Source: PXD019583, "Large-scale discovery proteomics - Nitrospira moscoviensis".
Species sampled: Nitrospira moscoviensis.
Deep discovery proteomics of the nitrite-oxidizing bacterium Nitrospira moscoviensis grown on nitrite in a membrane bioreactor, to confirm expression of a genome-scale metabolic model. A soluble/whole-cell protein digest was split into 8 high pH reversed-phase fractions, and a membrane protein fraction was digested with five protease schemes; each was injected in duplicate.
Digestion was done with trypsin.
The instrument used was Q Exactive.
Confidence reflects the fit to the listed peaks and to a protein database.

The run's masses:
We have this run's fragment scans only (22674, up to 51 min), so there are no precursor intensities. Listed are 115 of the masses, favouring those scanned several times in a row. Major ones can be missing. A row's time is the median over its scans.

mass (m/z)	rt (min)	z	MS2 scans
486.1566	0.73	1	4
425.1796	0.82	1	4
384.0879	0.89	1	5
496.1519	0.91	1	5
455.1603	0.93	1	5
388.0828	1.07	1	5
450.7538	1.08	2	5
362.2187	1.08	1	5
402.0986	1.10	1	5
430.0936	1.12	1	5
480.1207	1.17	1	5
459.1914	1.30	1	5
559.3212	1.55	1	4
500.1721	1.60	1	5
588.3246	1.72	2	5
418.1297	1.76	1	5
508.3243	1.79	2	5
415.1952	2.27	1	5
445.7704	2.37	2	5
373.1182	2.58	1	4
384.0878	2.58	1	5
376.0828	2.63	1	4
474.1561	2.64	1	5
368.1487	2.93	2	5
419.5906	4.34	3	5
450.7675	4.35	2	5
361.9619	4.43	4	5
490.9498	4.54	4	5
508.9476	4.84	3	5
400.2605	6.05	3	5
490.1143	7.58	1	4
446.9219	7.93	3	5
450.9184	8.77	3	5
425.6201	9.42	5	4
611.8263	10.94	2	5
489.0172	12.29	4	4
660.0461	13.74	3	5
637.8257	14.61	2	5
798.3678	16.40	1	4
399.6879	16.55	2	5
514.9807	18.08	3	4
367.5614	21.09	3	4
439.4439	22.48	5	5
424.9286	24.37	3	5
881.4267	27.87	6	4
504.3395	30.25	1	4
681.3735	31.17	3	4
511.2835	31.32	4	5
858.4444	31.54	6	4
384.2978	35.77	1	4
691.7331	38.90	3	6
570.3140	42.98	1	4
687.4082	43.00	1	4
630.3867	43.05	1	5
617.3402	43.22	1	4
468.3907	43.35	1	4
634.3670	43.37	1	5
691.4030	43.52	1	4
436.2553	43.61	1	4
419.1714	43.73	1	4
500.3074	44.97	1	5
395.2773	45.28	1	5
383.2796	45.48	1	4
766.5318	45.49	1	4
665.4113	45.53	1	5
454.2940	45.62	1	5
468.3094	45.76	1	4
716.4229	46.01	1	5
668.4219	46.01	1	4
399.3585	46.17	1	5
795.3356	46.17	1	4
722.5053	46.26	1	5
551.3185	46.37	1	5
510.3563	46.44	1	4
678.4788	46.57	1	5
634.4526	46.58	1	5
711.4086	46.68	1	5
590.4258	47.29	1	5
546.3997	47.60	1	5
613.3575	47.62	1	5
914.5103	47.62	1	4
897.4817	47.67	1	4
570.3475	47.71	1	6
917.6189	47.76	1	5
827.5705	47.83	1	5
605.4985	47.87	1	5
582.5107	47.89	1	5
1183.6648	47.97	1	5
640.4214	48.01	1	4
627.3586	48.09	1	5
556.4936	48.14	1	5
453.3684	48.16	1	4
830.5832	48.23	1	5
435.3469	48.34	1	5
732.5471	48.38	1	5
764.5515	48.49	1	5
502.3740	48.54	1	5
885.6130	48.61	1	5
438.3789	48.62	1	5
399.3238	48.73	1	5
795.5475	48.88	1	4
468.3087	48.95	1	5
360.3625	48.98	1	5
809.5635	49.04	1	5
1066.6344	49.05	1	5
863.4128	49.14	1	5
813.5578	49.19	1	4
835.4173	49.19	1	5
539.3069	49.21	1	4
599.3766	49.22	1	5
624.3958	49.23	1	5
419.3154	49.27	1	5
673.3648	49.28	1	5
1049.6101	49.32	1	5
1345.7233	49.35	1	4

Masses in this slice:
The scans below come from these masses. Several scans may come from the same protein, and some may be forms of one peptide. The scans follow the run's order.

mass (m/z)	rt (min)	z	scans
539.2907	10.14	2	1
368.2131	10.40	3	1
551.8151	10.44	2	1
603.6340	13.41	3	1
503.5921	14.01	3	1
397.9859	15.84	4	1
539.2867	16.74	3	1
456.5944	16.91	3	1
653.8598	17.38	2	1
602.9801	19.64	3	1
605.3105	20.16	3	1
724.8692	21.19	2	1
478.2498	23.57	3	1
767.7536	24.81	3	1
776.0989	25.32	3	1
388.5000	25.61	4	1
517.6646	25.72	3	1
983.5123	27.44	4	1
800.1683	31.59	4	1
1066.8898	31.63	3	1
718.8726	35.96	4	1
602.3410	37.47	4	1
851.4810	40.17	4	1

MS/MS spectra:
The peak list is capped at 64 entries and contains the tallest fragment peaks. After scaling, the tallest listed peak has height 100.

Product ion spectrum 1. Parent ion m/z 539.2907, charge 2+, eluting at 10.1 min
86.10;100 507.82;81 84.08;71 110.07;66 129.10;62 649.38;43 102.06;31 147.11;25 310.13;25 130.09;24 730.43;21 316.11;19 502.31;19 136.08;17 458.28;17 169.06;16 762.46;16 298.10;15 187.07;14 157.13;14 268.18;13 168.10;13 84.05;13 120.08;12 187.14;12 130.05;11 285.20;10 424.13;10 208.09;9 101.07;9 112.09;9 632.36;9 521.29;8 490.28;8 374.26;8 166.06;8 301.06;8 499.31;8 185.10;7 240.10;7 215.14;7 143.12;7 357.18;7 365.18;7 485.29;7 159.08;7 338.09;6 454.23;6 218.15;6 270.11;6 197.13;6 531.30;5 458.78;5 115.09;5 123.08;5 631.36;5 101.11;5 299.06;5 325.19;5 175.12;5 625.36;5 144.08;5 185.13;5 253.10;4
Putative peptide: EGEIFQRAK, probability 99%
From: Outer membrane protein assembly factor BamA (NITMOv2_3540, A0A0K2GH52)
Fragment annotation:
  84.05 immonium E-H2O
  84.08 immonium K-NH3
  86.10 immonium L/I
  101.07 immonium Q
  101.11 immonium K
  102.06 a1+
  112.09 immonium R-NH3
  120.08 immonium F
  129.10 y1-H2O+
  130.09 y1-NH3+
  147.11 y1+
  159.08 a2+
  169.06 b2-H2O+
  187.07 b2+
  218.15 y2+
  298.10 b3-H2O+
  316.11 b3+
  325.19 y5++
  374.26 y3+
  485.29 y4-NH3+
  502.31 y4+
  632.36 y5-NH3+
  649.38 y5+
  762.46 y6+

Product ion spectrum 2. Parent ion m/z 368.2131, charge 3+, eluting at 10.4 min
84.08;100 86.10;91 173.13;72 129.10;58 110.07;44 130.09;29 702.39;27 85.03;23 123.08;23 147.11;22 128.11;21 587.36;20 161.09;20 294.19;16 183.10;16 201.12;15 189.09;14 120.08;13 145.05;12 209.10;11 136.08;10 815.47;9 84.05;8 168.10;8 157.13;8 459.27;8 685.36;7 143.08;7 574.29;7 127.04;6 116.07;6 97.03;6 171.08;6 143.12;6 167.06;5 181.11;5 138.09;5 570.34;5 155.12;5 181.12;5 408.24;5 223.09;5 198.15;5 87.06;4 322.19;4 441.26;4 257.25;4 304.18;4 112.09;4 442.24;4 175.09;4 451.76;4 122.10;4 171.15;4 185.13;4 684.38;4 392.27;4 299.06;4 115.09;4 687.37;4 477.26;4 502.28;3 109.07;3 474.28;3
Putative peptide: VTSLDIRGNK, probability 99%
From: Outer membrane protein assembly factor BamA (NITMOv2_3540, A0A0K2GH52)
Fragment annotation:
  84.08 immonium K-NH3
  86.10 immonium L/I
  87.06 immonium N
  112.09 immonium R-NH3
  129.10 y1-H2O+
  130.09 y1-NH3+
  147.11 y1+
  173.13 a2+
  201.12 b2+
  294.19 y5++
  408.24 y7++
  441.26 internal IRGN
  442.24 internal DIRG
  451.76 y8++
  474.28 y4+
  502.28 y9++
  570.34 y5-NH3+
  587.36 y5+
  684.38 y6-H2O+
  685.36 y6-NH3+
  702.39 y6+
  815.47 y7+

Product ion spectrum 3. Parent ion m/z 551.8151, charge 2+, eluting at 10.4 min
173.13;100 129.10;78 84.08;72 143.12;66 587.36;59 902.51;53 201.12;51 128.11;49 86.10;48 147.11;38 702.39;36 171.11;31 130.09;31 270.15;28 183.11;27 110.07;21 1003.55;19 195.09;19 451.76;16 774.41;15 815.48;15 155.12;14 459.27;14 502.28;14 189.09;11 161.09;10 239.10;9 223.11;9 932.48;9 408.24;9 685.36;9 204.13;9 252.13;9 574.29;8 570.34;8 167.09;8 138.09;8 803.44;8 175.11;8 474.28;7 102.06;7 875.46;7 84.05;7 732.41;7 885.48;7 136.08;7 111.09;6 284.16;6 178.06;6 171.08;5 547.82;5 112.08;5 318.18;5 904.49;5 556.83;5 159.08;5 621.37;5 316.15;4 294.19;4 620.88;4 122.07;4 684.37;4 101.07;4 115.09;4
The same neutral mass as scan 2, at another charge and at about the same time. Recurring here: scan 2's y4+, y5+, y5++, y6+, y7+, y7++, y8++ and y9++.
Putative peptide: VTSLDIRGNK, probability 99%
From: Outer membrane protein assembly factor BamA (NITMOv2_3540, A0A0K2GH52)
Fragment annotation:
  84.08 immonium K-NH3
  86.10 immonium L/I
  129.10 y1-H2O+
  130.09 y1-NH3+
  147.11 y1+
  161.09 internal TS-CO
  171.08 internal TS-H2O
  173.13 a2+
  183.11 b2-H2O+
  189.09 internal TS
  201.12 b2+
  270.15 b3-H2O+
  294.19 y5++
  316.15 internal SLD
  318.18 y3+
  408.24 y7++
  451.76 y8++
  474.28 y4+
  502.28 y9++
  570.34 y5-NH3+
  587.36 y5+
  684.37 y6-H2O+
  685.36 y6-NH3+
  702.39 y6+
  815.48 y7+
  885.48 y8-NH3+
  902.51 y8+
  1003.55 y9+

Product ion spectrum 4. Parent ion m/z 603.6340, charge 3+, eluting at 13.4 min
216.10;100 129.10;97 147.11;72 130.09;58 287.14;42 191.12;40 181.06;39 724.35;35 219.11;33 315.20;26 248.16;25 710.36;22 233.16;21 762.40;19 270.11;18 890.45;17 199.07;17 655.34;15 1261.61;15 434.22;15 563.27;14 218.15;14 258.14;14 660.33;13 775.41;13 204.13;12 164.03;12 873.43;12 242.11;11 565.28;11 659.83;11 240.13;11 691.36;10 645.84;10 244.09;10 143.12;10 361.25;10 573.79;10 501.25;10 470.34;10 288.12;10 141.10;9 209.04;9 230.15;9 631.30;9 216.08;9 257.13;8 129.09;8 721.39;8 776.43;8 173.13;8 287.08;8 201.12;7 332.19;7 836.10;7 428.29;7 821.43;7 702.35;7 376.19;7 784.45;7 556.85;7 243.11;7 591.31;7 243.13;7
Putative peptide: SQAFLDQQQAKESAEK selected as M+1, probability 99%
From: Outer membrane protein assembly factor BamA (NITMOv2_3540, A0A0K2GH52)
Fragment annotation:
  129.10 y1-H2O+
  130.09 y1-NH3+
  147.11 y1+
  191.12 internal AF-CO
  199.07 b2-NH3+
  216.10 b2+
  219.11 internal AF
  244.09 internal DQ
  257.13 internal QQ
  258.14 y2-H2O+
  270.11 b3-NH3+
  287.14 b3+
  288.12 internal ESA
  376.19 internal FLD
  434.22 y4+
  501.25 y9-NH3++
  563.27 y5+
  565.28 y10-NH3++
  573.79 y10++
  631.30 y11++
  691.36 y6+
  762.40 y7+
  873.43 y8-NH3+
  890.45 y8+
  1261.61 y11+

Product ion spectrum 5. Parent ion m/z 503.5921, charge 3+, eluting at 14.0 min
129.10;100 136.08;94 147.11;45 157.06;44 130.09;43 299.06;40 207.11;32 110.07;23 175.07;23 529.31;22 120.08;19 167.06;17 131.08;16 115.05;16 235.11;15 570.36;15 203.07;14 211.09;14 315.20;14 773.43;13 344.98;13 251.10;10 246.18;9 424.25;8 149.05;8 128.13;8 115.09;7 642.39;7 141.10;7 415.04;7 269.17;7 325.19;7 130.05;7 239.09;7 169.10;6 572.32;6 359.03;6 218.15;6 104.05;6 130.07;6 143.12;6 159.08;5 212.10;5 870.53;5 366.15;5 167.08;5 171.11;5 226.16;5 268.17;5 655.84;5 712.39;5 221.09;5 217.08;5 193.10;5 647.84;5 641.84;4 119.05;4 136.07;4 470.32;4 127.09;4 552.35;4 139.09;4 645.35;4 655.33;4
Putative peptide: SDYGTDTAKPNLVK, probability 90%
From: Uncharacterized protein (NITMOv2_1768, A0A0K2GB67)
Fragment annotation:
  129.10 y1-H2O+
  130.09 y1-NH3+
  136.08 immonium Y
  147.11 y1+
  175.07 a2+
  203.07 b2+
  246.18 y2+
  325.19 internal PNL
  424.25 internal PNLV
  570.36 y5+
  572.32 y11++
  645.35 y12-NH3++
  870.53 y8+

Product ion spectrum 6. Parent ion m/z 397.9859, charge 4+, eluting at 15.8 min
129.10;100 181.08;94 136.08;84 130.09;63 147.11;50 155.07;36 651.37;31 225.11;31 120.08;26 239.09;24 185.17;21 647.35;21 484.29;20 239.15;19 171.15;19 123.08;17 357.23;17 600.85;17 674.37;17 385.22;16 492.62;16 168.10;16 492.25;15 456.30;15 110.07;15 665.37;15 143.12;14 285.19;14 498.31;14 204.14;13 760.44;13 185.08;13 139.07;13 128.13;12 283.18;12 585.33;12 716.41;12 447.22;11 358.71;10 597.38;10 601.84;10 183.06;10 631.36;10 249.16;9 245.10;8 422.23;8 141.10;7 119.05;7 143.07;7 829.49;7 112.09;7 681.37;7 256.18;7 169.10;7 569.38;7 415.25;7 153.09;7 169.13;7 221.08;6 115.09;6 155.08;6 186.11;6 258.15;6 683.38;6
Putative peptide: IVREVYLLRGNEK, probability 99%
From: Uncharacterized protein (NITMOv2_1768, A0A0K2GB67)
Fragment annotation:
  112.09 immonium R-NH3
  129.10 y1-H2O+
  130.09 y1-NH3+
  136.08 immonium Y
  147.11 y1+
  185.17 a2+
  258.15 y2-H2O+
  358.71 y6++
  385.22 internal VRE
  415.25 y7++
  447.22 y4+
  484.29 internal VREV
  492.62 y12+++
  498.31 b4+
  569.38 a5+
  597.38 b5+
  601.84 y10-H2O++
  716.41 y6+
  760.44 b6+
  829.49 y7+

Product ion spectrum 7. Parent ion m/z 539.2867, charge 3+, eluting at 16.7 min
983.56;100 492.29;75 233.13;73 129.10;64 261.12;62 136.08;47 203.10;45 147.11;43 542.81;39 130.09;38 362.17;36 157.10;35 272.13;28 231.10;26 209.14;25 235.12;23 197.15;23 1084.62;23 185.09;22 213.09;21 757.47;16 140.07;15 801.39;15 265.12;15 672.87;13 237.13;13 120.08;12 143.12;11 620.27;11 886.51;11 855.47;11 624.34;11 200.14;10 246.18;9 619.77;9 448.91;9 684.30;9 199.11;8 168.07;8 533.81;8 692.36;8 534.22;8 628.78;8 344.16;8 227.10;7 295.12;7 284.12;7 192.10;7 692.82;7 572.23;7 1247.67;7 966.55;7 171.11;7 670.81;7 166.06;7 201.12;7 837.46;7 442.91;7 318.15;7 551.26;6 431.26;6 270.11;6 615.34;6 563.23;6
Putative peptide: VGDPYTPEAVRGQVK, probability 99%
From: Outer membrane protein assembly factor BamA (NITMOv2_3540, A0A0K2GH52)
Fragment annotation:
  129.10 a2+
  130.09 y1-NH3+
  136.08 immonium Y
  143.12 internal AV-CO
  147.11 y1+
  157.10 b2+
  171.11 internal AV
  185.09 internal DP-CO
  199.11 internal TP
  213.09 internal DP
  227.10 internal PE
  233.13 internal PY-CO
  246.18 y2+
  261.12 internal PY
  265.12 internal YT
  270.11 internal GDP
  272.13 b3+
  344.16 internal PYT-H2O
  362.17 internal PYT
  431.26 y4+
  448.91 y12+++
  492.29 y9++
  533.81 y10-H2O++
  542.81 y10++
  615.34 y11-H2O++
  624.34 y11++
  672.87 y12++
  757.47 y7+
  886.51 y8+
  983.56 y9+
  1084.62 y10+
  1247.67 y11+

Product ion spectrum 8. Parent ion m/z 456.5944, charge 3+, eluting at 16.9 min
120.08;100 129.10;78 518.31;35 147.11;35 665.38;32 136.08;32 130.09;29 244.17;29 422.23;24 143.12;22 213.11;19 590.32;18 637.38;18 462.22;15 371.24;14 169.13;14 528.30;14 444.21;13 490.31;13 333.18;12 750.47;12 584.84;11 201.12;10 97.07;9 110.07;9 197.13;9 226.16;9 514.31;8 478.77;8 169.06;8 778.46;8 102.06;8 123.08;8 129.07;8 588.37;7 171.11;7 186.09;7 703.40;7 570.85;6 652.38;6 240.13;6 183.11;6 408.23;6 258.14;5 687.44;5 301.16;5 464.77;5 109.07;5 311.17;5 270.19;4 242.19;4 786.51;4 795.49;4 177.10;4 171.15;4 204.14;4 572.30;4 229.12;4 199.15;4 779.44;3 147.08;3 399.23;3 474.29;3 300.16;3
Putative peptide: RLTFFIKEGEK, probability 99%
From: Outer membrane protein assembly factor BamA (NITMOv2_3540, A0A0K2GH52)
Fragment annotation:
  102.06 immonium E
  120.08 immonium F
  129.10 y1-H2O+
  130.09 y1-NH3+
  147.11 y1+
  258.14 y2-H2O+
  270.19 b2+
  333.18 y3+
  371.24 b3+
  444.21 y4-H2O+
  462.22 y4+
  490.31 a4+
  518.31 b4+
  572.30 y5-H2O+
  590.32 y5+
  637.38 a5+
  665.38 b5+
  703.40 y6+
  750.47 a6+
  778.46 b6+

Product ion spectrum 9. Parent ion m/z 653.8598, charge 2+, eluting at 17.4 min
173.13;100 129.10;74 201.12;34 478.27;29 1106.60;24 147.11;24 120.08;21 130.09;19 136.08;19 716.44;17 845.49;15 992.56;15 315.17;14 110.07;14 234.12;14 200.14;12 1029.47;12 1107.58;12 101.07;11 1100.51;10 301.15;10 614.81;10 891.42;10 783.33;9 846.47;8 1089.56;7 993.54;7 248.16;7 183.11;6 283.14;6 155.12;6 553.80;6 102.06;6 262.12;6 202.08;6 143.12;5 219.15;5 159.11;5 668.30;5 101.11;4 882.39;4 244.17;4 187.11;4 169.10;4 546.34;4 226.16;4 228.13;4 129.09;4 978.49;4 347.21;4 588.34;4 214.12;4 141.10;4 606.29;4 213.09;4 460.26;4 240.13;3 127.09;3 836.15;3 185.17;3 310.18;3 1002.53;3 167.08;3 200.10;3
Putative peptide: TVNFEGLRAATK, probability 99%
From: Outer membrane protein assembly factor BamA (NITMOv2_3540, A0A0K2GH52)
Fragment annotation:
  101.11 immonium K
  102.06 immonium E
  120.08 immonium F
  129.10 y1-H2O+
  130.09 y1-NH3+
  147.11 y1+
  173.13 a2+
  183.11 b2-H2O+
  201.12 b2+
  214.12 internal VN
  234.12 internal NF-CO
  248.16 y2+
  262.12 internal NF
  315.17 b3+
  546.34 y5+
  553.80 y10++
  716.44 y7+
  845.49 y8+
  992.56 y9+
  1089.56 y10-NH3+
  1106.60 y10+

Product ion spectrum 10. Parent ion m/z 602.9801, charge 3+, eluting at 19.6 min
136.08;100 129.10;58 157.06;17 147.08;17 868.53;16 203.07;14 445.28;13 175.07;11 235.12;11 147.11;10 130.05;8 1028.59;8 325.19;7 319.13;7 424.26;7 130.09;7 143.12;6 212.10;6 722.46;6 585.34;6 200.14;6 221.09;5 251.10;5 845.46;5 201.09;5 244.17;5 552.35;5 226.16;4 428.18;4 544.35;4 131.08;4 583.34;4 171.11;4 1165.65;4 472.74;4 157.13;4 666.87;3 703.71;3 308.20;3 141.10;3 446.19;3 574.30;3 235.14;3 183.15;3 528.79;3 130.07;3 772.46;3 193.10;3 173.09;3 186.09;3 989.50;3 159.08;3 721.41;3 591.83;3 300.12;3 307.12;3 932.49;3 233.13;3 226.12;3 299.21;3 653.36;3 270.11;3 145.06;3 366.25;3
Compared with scan 5, this peptide measures about 298.16 Da heavier. The peaks in common include that scan's b2+. Moved by the same mass, divided by the ion's charge: that scan's y1+ to 445.28 (y4+ here), y2+ to 544.35 (y5+ here), y5+ to 868.53 (y8+ here), y11++ to 721.41 (y14++ here).
Putative peptide: SDYGTDTAKPNLVKGLQ, probability 90%
From: Uncharacterized protein (NITMOv2_1768, A0A0K2GB67)
Fragment annotation:
  130.05 y1-NH3+
  136.08 immonium Y
  147.08 y1+
  175.07 a2+
  203.07 b2+
  299.21 internal KGL
  325.19 internal PNL
  424.26 internal PNLV
  445.28 y4+
  544.35 y5+
  552.35 internal PNLVK
  721.41 y14++
  868.53 y8+

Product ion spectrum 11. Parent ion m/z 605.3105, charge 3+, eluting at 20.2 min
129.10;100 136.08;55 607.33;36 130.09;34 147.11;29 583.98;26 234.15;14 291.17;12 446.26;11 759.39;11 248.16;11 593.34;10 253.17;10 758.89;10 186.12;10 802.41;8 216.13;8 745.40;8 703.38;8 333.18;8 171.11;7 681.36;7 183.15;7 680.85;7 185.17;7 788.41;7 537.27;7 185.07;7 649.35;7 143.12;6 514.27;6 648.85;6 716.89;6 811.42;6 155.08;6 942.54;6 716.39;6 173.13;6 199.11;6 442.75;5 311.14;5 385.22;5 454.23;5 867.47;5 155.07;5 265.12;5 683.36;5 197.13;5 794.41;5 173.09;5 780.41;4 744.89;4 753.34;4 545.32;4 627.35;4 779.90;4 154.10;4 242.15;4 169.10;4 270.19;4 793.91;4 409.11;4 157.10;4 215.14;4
Putative peptide: IRDEITRITDM(ox)YGSK, probability 99%
From: Outer membrane protein assembly factor BamA (NITMOv2_3540, A0A0K2GH52)
Fragment annotation:
  129.10 y1-H2O+
  130.09 y1-NH3+
  136.08 immonium Y
  147.11 y1+
  216.13 y2-H2O+
  234.15 y2+
  253.17 b2-NH3+
  270.19 b2+
  291.17 y3+
  385.22 b3+
  442.75 b7++
  454.23 y4+
  514.27 b4+
  537.27 y5-CH4SO+
  583.98 precursor-CH4SO+++
  607.33 b10++
  627.35 b5+
  680.85 b11++
  681.36 b11++ isotope
  753.34 y7-CH4SO+
  867.47 b7-NH3+

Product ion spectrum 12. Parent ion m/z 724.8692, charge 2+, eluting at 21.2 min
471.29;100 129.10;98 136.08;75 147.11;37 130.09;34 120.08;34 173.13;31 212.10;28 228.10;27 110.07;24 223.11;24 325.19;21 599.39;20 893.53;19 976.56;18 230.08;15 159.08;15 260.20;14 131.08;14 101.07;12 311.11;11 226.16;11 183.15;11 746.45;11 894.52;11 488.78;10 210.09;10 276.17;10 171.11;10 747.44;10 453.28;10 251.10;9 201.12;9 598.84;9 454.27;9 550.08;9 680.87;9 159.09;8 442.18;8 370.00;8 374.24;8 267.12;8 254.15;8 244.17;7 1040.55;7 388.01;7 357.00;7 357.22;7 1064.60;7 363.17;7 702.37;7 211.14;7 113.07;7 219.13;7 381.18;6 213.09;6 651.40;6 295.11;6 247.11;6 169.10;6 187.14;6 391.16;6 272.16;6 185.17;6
Putative peptide: ASSYM(ox)FFKPNLK, probability 99%
From: Lipoprotein (NITMOv2_2289, A0A0K2GCM1)
Fragment annotation:
  120.08 immonium F
  129.10 y1-H2O+
  130.09 y1-NH3+
  131.08 a2+
  136.08 immonium Y
  147.11 y1+
  159.08 b2+
  212.10 internal PN
  223.11 internal SY-CO
  226.16 internal KP
  228.10 b3-H2O+
  251.10 internal SY
  260.20 y2+
  267.12 internal M(ox)F-CO
  276.17 internal FK
  295.11 internal M(ox)F
  311.11 internal YM(ox)
  325.19 internal PNL
  357.22 y3-NH3+
  374.24 y3+
  391.16 b4-H2O+
  442.18 internal M(ox)FF
  453.28 y4-H2O+
  454.27 y4-NH3+
  471.29 y4+
  599.39 y5+
  746.45 y6+
  893.53 y7+
  976.56 y8-CH4SO+
  1040.55 y8+

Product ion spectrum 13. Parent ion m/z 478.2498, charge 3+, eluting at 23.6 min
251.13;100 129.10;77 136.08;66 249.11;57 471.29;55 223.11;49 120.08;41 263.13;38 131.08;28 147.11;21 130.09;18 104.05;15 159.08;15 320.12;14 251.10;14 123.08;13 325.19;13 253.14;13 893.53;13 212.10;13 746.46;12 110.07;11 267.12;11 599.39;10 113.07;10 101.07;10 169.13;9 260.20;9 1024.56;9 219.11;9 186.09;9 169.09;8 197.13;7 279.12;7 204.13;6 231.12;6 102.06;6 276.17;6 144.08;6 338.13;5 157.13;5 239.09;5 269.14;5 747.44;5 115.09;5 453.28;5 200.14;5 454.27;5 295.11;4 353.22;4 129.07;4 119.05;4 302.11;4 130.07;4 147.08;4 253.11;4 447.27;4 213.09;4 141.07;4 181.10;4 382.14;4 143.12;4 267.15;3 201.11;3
Compared with scan 12, this peptide measures about 16.00 Da lighter. The peaks in common include scan 12's b2+, y1+, y2+, y4+, y5+, y6+ and y7+. Shifted by that mass: scan 12's y8+ to 1024.56.
Putative peptide: ASSYMFFKPNLK, probability 99%
From: Lipoprotein (NITMOv2_2289, A0A0K2GCM1)
Fragment annotation:
  104.05 immonium M
  120.08 immonium F
  129.10 y1-H2O+
  130.09 y1-NH3+
  131.08 a2+
  136.08 immonium Y
  141.07 b2-H2O+
  147.11 y1+
  159.08 b2+
  260.20 y2+
  320.12 internal SSY-H2O
  325.19 internal PNL
  338.13 internal SSY
  382.14 internal SYM
  447.27 y7++
  453.28 y4-H2O+
  454.27 y4-NH3+
  471.29 y4+
  599.39 y5+
  746.46 y6+
  893.53 y7+
  1024.56 y8+

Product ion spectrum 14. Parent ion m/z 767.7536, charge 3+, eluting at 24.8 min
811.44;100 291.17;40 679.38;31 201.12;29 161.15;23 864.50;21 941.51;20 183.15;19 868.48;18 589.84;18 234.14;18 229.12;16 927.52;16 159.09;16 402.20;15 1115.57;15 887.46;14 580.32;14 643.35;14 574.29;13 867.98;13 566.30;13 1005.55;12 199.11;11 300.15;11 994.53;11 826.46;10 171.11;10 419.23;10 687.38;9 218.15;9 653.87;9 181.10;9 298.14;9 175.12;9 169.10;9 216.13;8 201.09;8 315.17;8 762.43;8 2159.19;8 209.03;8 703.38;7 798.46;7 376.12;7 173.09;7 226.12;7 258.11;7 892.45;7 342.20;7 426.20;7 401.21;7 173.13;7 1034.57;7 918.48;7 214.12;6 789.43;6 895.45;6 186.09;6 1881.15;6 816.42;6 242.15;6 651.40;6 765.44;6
Putative peptide: AGRIERVVPAEQVTDIFQGSK selected as M+1, probability 90%
From: Lipoprotein (NITMOv2_2289, A0A0K2GCM1)
Fragment annotation:
  169.10 internal PA
  173.09 internal AE-CO
  173.13 internal VT-CO
  186.09 internal QG
  201.09 internal AE
  201.12 internal VT
  216.13 y2-H2O+
  229.12 internal DI
  234.14 y2+
  258.11 internal EQ
  291.17 y3+
  298.14 internal PAE
  342.20 b6++
  401.21 y4-H2O+
  402.20 y4-NH3+
  419.23 y4+
  426.20 internal PAEQ
  566.30 y5+
  589.84 b11++
  653.87 b12++
  679.38 y6+
  765.44 b7-NH3+
  811.44 b15++
  864.50 b8-NH3+
  867.98 b16++
  868.48 b16++ isotope
  895.45 y8+
  941.51 b17++
  994.53 y9+
  1005.55 b18++

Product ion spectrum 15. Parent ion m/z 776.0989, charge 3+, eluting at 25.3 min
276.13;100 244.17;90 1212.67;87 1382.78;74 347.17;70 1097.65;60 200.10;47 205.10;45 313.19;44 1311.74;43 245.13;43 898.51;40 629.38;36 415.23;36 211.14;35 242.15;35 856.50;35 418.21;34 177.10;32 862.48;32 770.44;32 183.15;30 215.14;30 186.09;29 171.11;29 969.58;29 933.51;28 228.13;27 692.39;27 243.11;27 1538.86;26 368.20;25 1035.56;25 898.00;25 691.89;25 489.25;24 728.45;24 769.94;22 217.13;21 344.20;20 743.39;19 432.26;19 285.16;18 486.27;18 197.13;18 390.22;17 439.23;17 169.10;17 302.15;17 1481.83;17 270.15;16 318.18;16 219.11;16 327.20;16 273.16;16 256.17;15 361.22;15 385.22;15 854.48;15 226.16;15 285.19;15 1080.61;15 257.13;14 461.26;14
Putative peptide: AAIGFAAGQGVAVDQLQVRQTPK selected as M+1, probability 99%
From: Glycine--tRNA ligase beta subunit (glyS, A0A0K2GG37)
Fragment annotation:
  171.11 internal IG
  177.10 internal GF-CO
  186.09 internal GQ
  200.10 internal AAG
  205.10 internal GF
  219.11 internal FA
  226.16 y2-H2O+
  228.13 y4-H2O++
  242.15 internal QL
  243.11 internal GQG
  244.17 y2+
  256.17 b3+
  257.13 internal AGQ
  276.13 internal GFA
  285.16 internal QGV
  285.19 a4+
  313.19 b4+
  318.18 internal IGF
  327.20 y3-H2O+
  347.17 internal GFAA
  629.38 y5+
  691.89 y12++
  692.39 y12++ isotope
  728.45 y6+
  769.94 y14++
  770.44 y14++ isotope
  856.50 y7+
  862.48 y16++
  898.00 y17++
  898.51 y17++ isotope
  933.51 y18++
  969.58 y8+
  1035.56 y20++
  1080.61 y9-NH3+
  1097.65 y9+
  1212.67 y10+
  1311.74 y11+
  1382.78 y12+
  1481.83 y13+
  1538.86 y14+

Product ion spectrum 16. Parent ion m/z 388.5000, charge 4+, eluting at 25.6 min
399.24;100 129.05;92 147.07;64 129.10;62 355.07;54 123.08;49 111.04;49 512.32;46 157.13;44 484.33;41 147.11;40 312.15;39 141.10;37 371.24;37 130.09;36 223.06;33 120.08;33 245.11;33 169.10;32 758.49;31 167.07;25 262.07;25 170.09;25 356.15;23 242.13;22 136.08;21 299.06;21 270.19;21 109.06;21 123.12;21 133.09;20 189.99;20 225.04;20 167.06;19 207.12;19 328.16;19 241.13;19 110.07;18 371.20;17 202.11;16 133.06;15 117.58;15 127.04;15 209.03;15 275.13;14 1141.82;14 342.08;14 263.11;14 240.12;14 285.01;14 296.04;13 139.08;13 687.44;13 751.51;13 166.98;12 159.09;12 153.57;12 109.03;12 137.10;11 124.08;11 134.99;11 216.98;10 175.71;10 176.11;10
Putative peptide: RIELPAIAGRLTLK, probability 90%
From: Outer membrane protein assembly factor BamA (NITMOv2_3540, A0A0K2GH52)
Fragment annotation:
  129.10 y1-H2O+
  130.09 y1-NH3+
  147.11 y1+
  270.19 b2+
  371.24 a3+
  399.24 b3+
  484.33 a4+
  512.32 b4+
  687.44 y6+
  758.49 y7+

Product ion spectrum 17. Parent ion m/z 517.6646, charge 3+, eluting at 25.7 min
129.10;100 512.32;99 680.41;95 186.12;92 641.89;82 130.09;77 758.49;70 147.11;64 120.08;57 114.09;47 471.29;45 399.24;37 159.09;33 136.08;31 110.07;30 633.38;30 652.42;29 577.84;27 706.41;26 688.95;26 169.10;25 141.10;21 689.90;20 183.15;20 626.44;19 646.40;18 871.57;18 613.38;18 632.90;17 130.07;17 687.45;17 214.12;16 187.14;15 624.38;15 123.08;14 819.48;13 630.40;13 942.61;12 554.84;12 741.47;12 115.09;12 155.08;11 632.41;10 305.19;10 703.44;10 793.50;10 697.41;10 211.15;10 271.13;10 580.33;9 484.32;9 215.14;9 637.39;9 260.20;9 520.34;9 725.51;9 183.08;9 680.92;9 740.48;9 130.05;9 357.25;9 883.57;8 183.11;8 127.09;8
Same neutral mass as scan 16, at another charge and at about the same time. Shared peaks include that scan's b3+, b4+, y1+, y6+ and y7+.
Putative peptide: RIELPAIAGRLTLK, probability 99%
From: Outer membrane protein assembly factor BamA (NITMOv2_3540, A0A0K2GH52)
Fragment annotation:
  127.09 b2-NH3++
  129.10 y1-H2O+
  130.09 y1-NH3+
  147.11 y1+
  260.20 y2+
  305.19 b5++
  399.24 b3+
  484.32 a4+
  512.32 b4+
  520.34 y10++
  637.39 b12-H2O++
  646.40 b12++
  652.42 a6+
  680.41 b6+
  687.45 y6+
  740.48 y7-H2O+
  741.47 y7-NH3+
  758.49 y7+
  793.50 b7+
  871.57 y8+
  942.61 y9+

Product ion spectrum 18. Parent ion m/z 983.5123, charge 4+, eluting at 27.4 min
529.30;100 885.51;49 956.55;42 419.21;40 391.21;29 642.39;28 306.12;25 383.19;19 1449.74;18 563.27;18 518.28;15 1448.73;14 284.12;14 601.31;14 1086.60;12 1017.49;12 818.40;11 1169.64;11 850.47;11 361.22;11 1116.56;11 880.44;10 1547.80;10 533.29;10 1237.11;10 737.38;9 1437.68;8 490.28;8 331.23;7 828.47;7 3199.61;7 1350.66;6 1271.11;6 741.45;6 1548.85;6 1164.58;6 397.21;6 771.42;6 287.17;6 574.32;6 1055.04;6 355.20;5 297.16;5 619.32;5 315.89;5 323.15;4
Putative peptide: LAGFGGLGQRPNPM(ox)TERAIETNSGSTTGGVAGSVLPGEVK selected as M+2, probability 45%; or LAGFGGLGQRPNPM(ox)TERAIETN(deam)SGSTTGGVAGSVLPGEVK selected as M+1, probability 5%
Deamidation and a 13C precursor both add about 1 Da.
From: Uncharacterized protein (NITMOv2_1768, A0A0K2GB67), if the peptide is right
Fragment annotation for the leading candidate:
  284.12 internal PGE
  383.19 internal PGEV
  397.21 internal LPGE
  529.30 y5+
  642.39 y6+
  741.45 y7+
  828.47 y8+
  885.51 y9+
  956.55 y10+
  1169.64 y13+
  1271.11 b25-NH3++
  1437.68 b29++

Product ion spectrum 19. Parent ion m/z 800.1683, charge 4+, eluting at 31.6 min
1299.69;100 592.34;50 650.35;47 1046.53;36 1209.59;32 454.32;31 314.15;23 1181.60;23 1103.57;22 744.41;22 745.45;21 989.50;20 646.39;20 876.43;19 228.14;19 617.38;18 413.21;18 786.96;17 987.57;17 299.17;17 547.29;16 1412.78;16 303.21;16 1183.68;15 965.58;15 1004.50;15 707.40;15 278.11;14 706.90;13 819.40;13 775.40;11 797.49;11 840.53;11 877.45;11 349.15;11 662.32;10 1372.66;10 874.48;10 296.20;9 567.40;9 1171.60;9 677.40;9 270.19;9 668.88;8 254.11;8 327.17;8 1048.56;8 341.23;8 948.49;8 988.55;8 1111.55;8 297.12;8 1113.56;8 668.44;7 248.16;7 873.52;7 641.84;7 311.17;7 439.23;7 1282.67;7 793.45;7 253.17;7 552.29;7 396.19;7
Putative peptide: IRLAYQEDGYYNAQVIPVVQTLDEDRK selected as M+1, probability 95%
From: Outer membrane protein assembly factor BamA (NITMOv2_3540, A0A0K2GH52)
Fragment annotation:
  228.14 internal QV
  253.17 b2-NH3+
  270.19 b2+
  278.11 internal YN
  296.20 internal PVV
  299.17 internal AQV
  303.21 y2+
  314.15 internal NAQ
  349.15 internal YNA
  413.21 internal NAQV
  454.32 b4+
  547.29 y4+
  552.29 y9++
  617.38 b5+
  641.84 y11-NH3++
  650.35 y11++
  662.32 y5+
  706.90 y12++
  707.40 y12++ isotope
  775.40 y6+
  874.48 b7+
  989.50 b8+
  1004.50 y8+
  1046.53 b9+
  1103.57 y9+
  1181.60 a10+
  1209.59 b10+
  1282.67 y11-NH3+
  1299.69 y11+
  1372.66 b11+
  1412.78 y12+

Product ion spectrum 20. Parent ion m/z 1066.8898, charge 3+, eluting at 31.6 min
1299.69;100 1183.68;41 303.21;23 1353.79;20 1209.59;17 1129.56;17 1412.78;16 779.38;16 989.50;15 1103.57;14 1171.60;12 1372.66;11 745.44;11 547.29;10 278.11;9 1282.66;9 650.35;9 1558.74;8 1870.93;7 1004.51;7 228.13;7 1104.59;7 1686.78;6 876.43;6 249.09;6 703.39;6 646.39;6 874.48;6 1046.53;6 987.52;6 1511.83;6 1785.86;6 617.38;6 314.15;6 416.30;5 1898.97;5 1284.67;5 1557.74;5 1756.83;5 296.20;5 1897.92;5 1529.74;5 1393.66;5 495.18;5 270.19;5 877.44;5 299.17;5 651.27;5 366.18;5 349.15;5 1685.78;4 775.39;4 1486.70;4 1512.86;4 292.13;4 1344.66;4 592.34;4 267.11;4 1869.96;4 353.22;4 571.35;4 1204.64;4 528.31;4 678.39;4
Putative peptide: IRLAYQEDGYYNAQVIPVVQTLDEDRK selected as M+2, probability 95%
From: Outer membrane protein assembly factor BamA (NITMOv2_3540, A0A0K2GH52)
Fragment annotation:
  228.13 internal QV
  270.19 b2+
  278.11 internal YN
  292.13 internal YQ
  296.20 internal PVV
  299.17 internal AQV
  303.21 y2+
  314.15 internal NAQ
  349.15 internal YNA
  547.29 y4+
  617.38 b5+
  650.35 y11++
  745.44 b6+
  775.39 y6+
  779.38 b13++
  874.48 b7+
  989.50 b8+
  1004.51 y8+
  1046.53 b9+
  1103.57 y9+
  1209.59 b10+
  1282.66 y11-NH3+
  1299.69 y11+
  1344.66 a11+
  1372.66 b11+
  1412.78 y12+
  1486.70 b12+
  1511.83 y13+
  1529.74 a13+
  1557.74 b13+
  1558.74 b13+ isotope
  1685.78 b14+
  1686.78 b14+ isotope
  1869.96 a16+
  1897.92 b16+

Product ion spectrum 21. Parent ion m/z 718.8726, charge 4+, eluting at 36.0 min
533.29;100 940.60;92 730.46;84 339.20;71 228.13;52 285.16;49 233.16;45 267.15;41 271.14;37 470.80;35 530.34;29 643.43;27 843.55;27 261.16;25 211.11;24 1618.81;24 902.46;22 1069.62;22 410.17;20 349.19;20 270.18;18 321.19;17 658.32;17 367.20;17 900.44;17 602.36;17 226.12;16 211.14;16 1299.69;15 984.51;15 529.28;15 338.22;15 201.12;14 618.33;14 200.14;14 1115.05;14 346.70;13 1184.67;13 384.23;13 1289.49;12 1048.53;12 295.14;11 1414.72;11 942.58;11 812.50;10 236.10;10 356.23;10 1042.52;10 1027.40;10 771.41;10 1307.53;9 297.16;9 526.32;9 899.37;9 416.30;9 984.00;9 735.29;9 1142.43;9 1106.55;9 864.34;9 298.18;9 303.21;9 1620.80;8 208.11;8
Putative peptide: LNGVIFFDYGKGFDDDEPLSLNLRK, probability 99%
From: Outer membrane protein assembly factor BamA (NITMOv2_3540, A0A0K2GH52)
Fragment annotation:
  200.14 a2+
  201.12 internal LS
  211.11 b2-NH3+
  211.14 internal PL
  228.13 b2+
  233.16 internal IF-CO
  261.16 internal IF
  267.15 b3-H2O+
  270.18 internal GVI
  271.14 internal NGV
  285.16 b3+
  295.14 internal FF
  298.18 internal PLS
  303.21 y2+
  349.19 internal YGK
  356.23 a4+
  367.20 b4-NH3+
  384.23 b4+
  410.17 internal FFD
  416.30 y3+
  470.80 y8++
  526.32 y9-H2O++
  530.34 y4+
  643.43 y5+
  730.46 y6+
  843.55 y7+
  902.46 y16++
  940.60 y8+
  984.00 y17++
  984.51 y17++ isotope
  1069.62 y9+
  1115.05 y19++
  1184.67 y10+
  1299.69 y11+
  1414.72 y12+
  1618.81 y14+

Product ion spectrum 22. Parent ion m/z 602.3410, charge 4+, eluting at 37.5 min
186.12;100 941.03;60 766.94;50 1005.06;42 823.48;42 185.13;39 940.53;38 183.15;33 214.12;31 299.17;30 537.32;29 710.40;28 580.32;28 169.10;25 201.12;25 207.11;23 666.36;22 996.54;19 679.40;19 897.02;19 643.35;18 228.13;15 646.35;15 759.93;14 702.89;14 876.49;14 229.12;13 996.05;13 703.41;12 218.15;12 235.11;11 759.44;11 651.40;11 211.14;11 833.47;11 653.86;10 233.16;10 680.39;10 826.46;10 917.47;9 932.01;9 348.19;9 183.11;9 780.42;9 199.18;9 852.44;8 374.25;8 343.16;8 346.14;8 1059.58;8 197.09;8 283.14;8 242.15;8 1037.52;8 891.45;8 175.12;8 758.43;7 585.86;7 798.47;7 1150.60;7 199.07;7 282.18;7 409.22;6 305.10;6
Putative peptide: ALNVESFLIIRINAWEYARK, probability 99%
From: Lipoprotein (NITMOv2_2289, A0A0K2GCM1)
Fragment annotation:
  185.13 b2+
  299.17 b3+
  343.16 internal NVE
  348.19 internal SFL
  374.25 y3+
  537.32 y4+
  653.86 y10++
  666.36 y5+
  710.40 y11++
  758.43 y12-NH3++
  766.94 y12++
  823.48 y13++
  852.44 y6+
  897.02 y14++
  932.01 y15-NH3++
  940.53 y15++
  941.03 y15++ isotope
  996.05 y16-H2O++
  996.54 y16-NH3++
  1005.06 y16++
  1037.52 y8+
  1150.60 y9+

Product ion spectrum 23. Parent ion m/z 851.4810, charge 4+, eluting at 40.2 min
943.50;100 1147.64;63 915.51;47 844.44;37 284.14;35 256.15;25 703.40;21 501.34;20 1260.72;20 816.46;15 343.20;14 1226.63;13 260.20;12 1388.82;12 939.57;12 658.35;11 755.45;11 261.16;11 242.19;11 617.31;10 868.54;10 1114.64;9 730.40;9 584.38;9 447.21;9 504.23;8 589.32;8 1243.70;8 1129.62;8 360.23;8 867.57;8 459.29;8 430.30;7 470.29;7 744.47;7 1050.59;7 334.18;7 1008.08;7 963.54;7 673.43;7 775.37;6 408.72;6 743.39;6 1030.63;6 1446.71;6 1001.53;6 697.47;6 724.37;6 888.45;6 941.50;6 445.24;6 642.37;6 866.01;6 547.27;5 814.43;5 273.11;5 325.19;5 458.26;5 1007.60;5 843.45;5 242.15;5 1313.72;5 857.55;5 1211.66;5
Putative peptide: VTATREWVPWYGLITQLKLPSFLSDAGILK, probability 99%
From: Outer membrane protein assembly factor BamA (NITMOv2_3540, A0A0K2GH52)
Fragment annotation:
  242.15 internal QL
  242.19 y2-H2O+
  256.15 internal PW-CO
  260.20 y2+
  284.14 internal PW
  334.18 internal YGL
  343.20 y7-H2O++
  430.30 y4+
  445.24 internal LPSF
  447.21 internal PWY
  501.34 y5+
  504.23 internal PWYG
  617.31 internal PWYGL
  658.35 b6+
  703.40 y7+
  730.40 internal PWYGLI
  844.44 b7+
  866.01 y16++
  915.51 a8+
  943.50 b8+
  963.54 y9+
  1007.60 y19++
  1050.59 y10+
  1129.62 y11-H2O+
  1147.64 y11+
  1211.66 b21-H2O++
  1226.63 b10+
  1243.70 y12-NH3+
  1260.72 y12+
  1388.82 y13+
  1446.71 b12+

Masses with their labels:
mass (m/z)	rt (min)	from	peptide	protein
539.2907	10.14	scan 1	EGEIFQRAK	Outer membrane protein assembly factor BamA (A0A0K2GH52)
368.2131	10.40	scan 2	VTSLDIRGNK	Outer membrane protein assembly factor BamA (A0A0K2GH52)
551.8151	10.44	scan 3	VTSLDIRGNK	Outer membrane protein assembly factor BamA (A0A0K2GH52)
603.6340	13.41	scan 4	SQAFLDQQQAKESAEK selected as M+1	Outer membrane protein assembly factor BamA (A0A0K2GH52)
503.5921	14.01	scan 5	SDYGTDTAKPNLVK	Uncharacterized protein (A0A0K2GB67)
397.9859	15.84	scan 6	IVREVYLLRGNEK	Uncharacterized protein (A0A0K2GB67)
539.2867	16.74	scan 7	VGDPYTPEAVRGQVK	Outer membrane protein assembly factor BamA (A0A0K2GH52)
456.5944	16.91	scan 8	RLTFFIKEGEK	Outer membrane protein assembly factor BamA (A0A0K2GH52)
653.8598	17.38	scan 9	TVNFEGLRAATK	Outer membrane protein assembly factor BamA (A0A0K2GH52)
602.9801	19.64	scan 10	SDYGTDTAKPNLVKGLQ	Uncharacterized protein (A0A0K2GB67)
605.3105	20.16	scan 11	IRDEITRITDM(ox)YGSK	Outer membrane protein assembly factor BamA (A0A0K2GH52)
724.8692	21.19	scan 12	ASSYM(ox)FFKPNLK	Lipoprotein (A0A0K2GCM1)
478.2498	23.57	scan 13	ASSYMFFKPNLK	Lipoprotein (A0A0K2GCM1)
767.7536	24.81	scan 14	AGRIERVVPAEQVTDIFQGSK selected as M+1	Lipoprotein (A0A0K2GCM1)
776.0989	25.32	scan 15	AAIGFAAGQGVAVDQLQVRQTPK selected as M+1	glyS
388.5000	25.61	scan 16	RIELPAIAGRLTLK	Outer membrane protein assembly factor BamA (A0A0K2GH52)
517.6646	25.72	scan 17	RIELPAIAGRLTLK	Outer membrane protein assembly factor BamA (A0A0K2GH52)
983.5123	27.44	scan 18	LAGFGGLGQRPNPM(ox)TERAIETNSGSTTGGVAGSVLPGEVK selected as M+2 (only a guess)	Uncharacterized protein (A0A0K2GB67), if the peptide is right
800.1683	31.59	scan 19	IRLAYQEDGYYNAQVIPVVQTLDEDRK selected as M+1	Outer membrane protein assembly factor BamA (A0A0K2GH52)
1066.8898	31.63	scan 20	IRLAYQEDGYYNAQVIPVVQTLDEDRK selected as M+2	Outer membrane protein assembly factor BamA (A0A0K2GH52)
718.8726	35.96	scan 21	LNGVIFFDYGKGFDDDEPLSLNLRK	Outer membrane protein assembly factor BamA (A0A0K2GH52)
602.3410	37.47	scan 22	ALNVESFLIIRINAWEYARK	Lipoprotein (A0A0K2GCM1)
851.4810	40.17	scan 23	VTATREWVPWYGLITQLKLPSFLSDAGILK	Outer membrane protein assembly factor BamA (A0A0K2GH52)

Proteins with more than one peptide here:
- Scans 1, 2, 3, 4, 7, 8, 9, 11, 16, 17, 19, 20, 21 and 23: 11 peptides of Outer membrane protein assembly factor BamA (NITMOv2_3540, A0A0K2GH52). These scans cover residues 44-82, 140-193, 198-209, 215-244, 321-344 and 714-738 of its 780 residues.
- Scans 5, 6 and 10: 3 peptides of Uncharacterized protein (NITMOv2_1768, A0A0K2GB67). These scans cover residues 147-159 and 232-248 of its 248 residues. Scan 18 may belong here too.
- Scans 12, 13, 14 and 22: 3 peptides of Lipoprotein (NITMOv2_2289, A0A0K2GCM1). These scans cover residues 71-91, 121-140 and 171-182 of its 205 residues.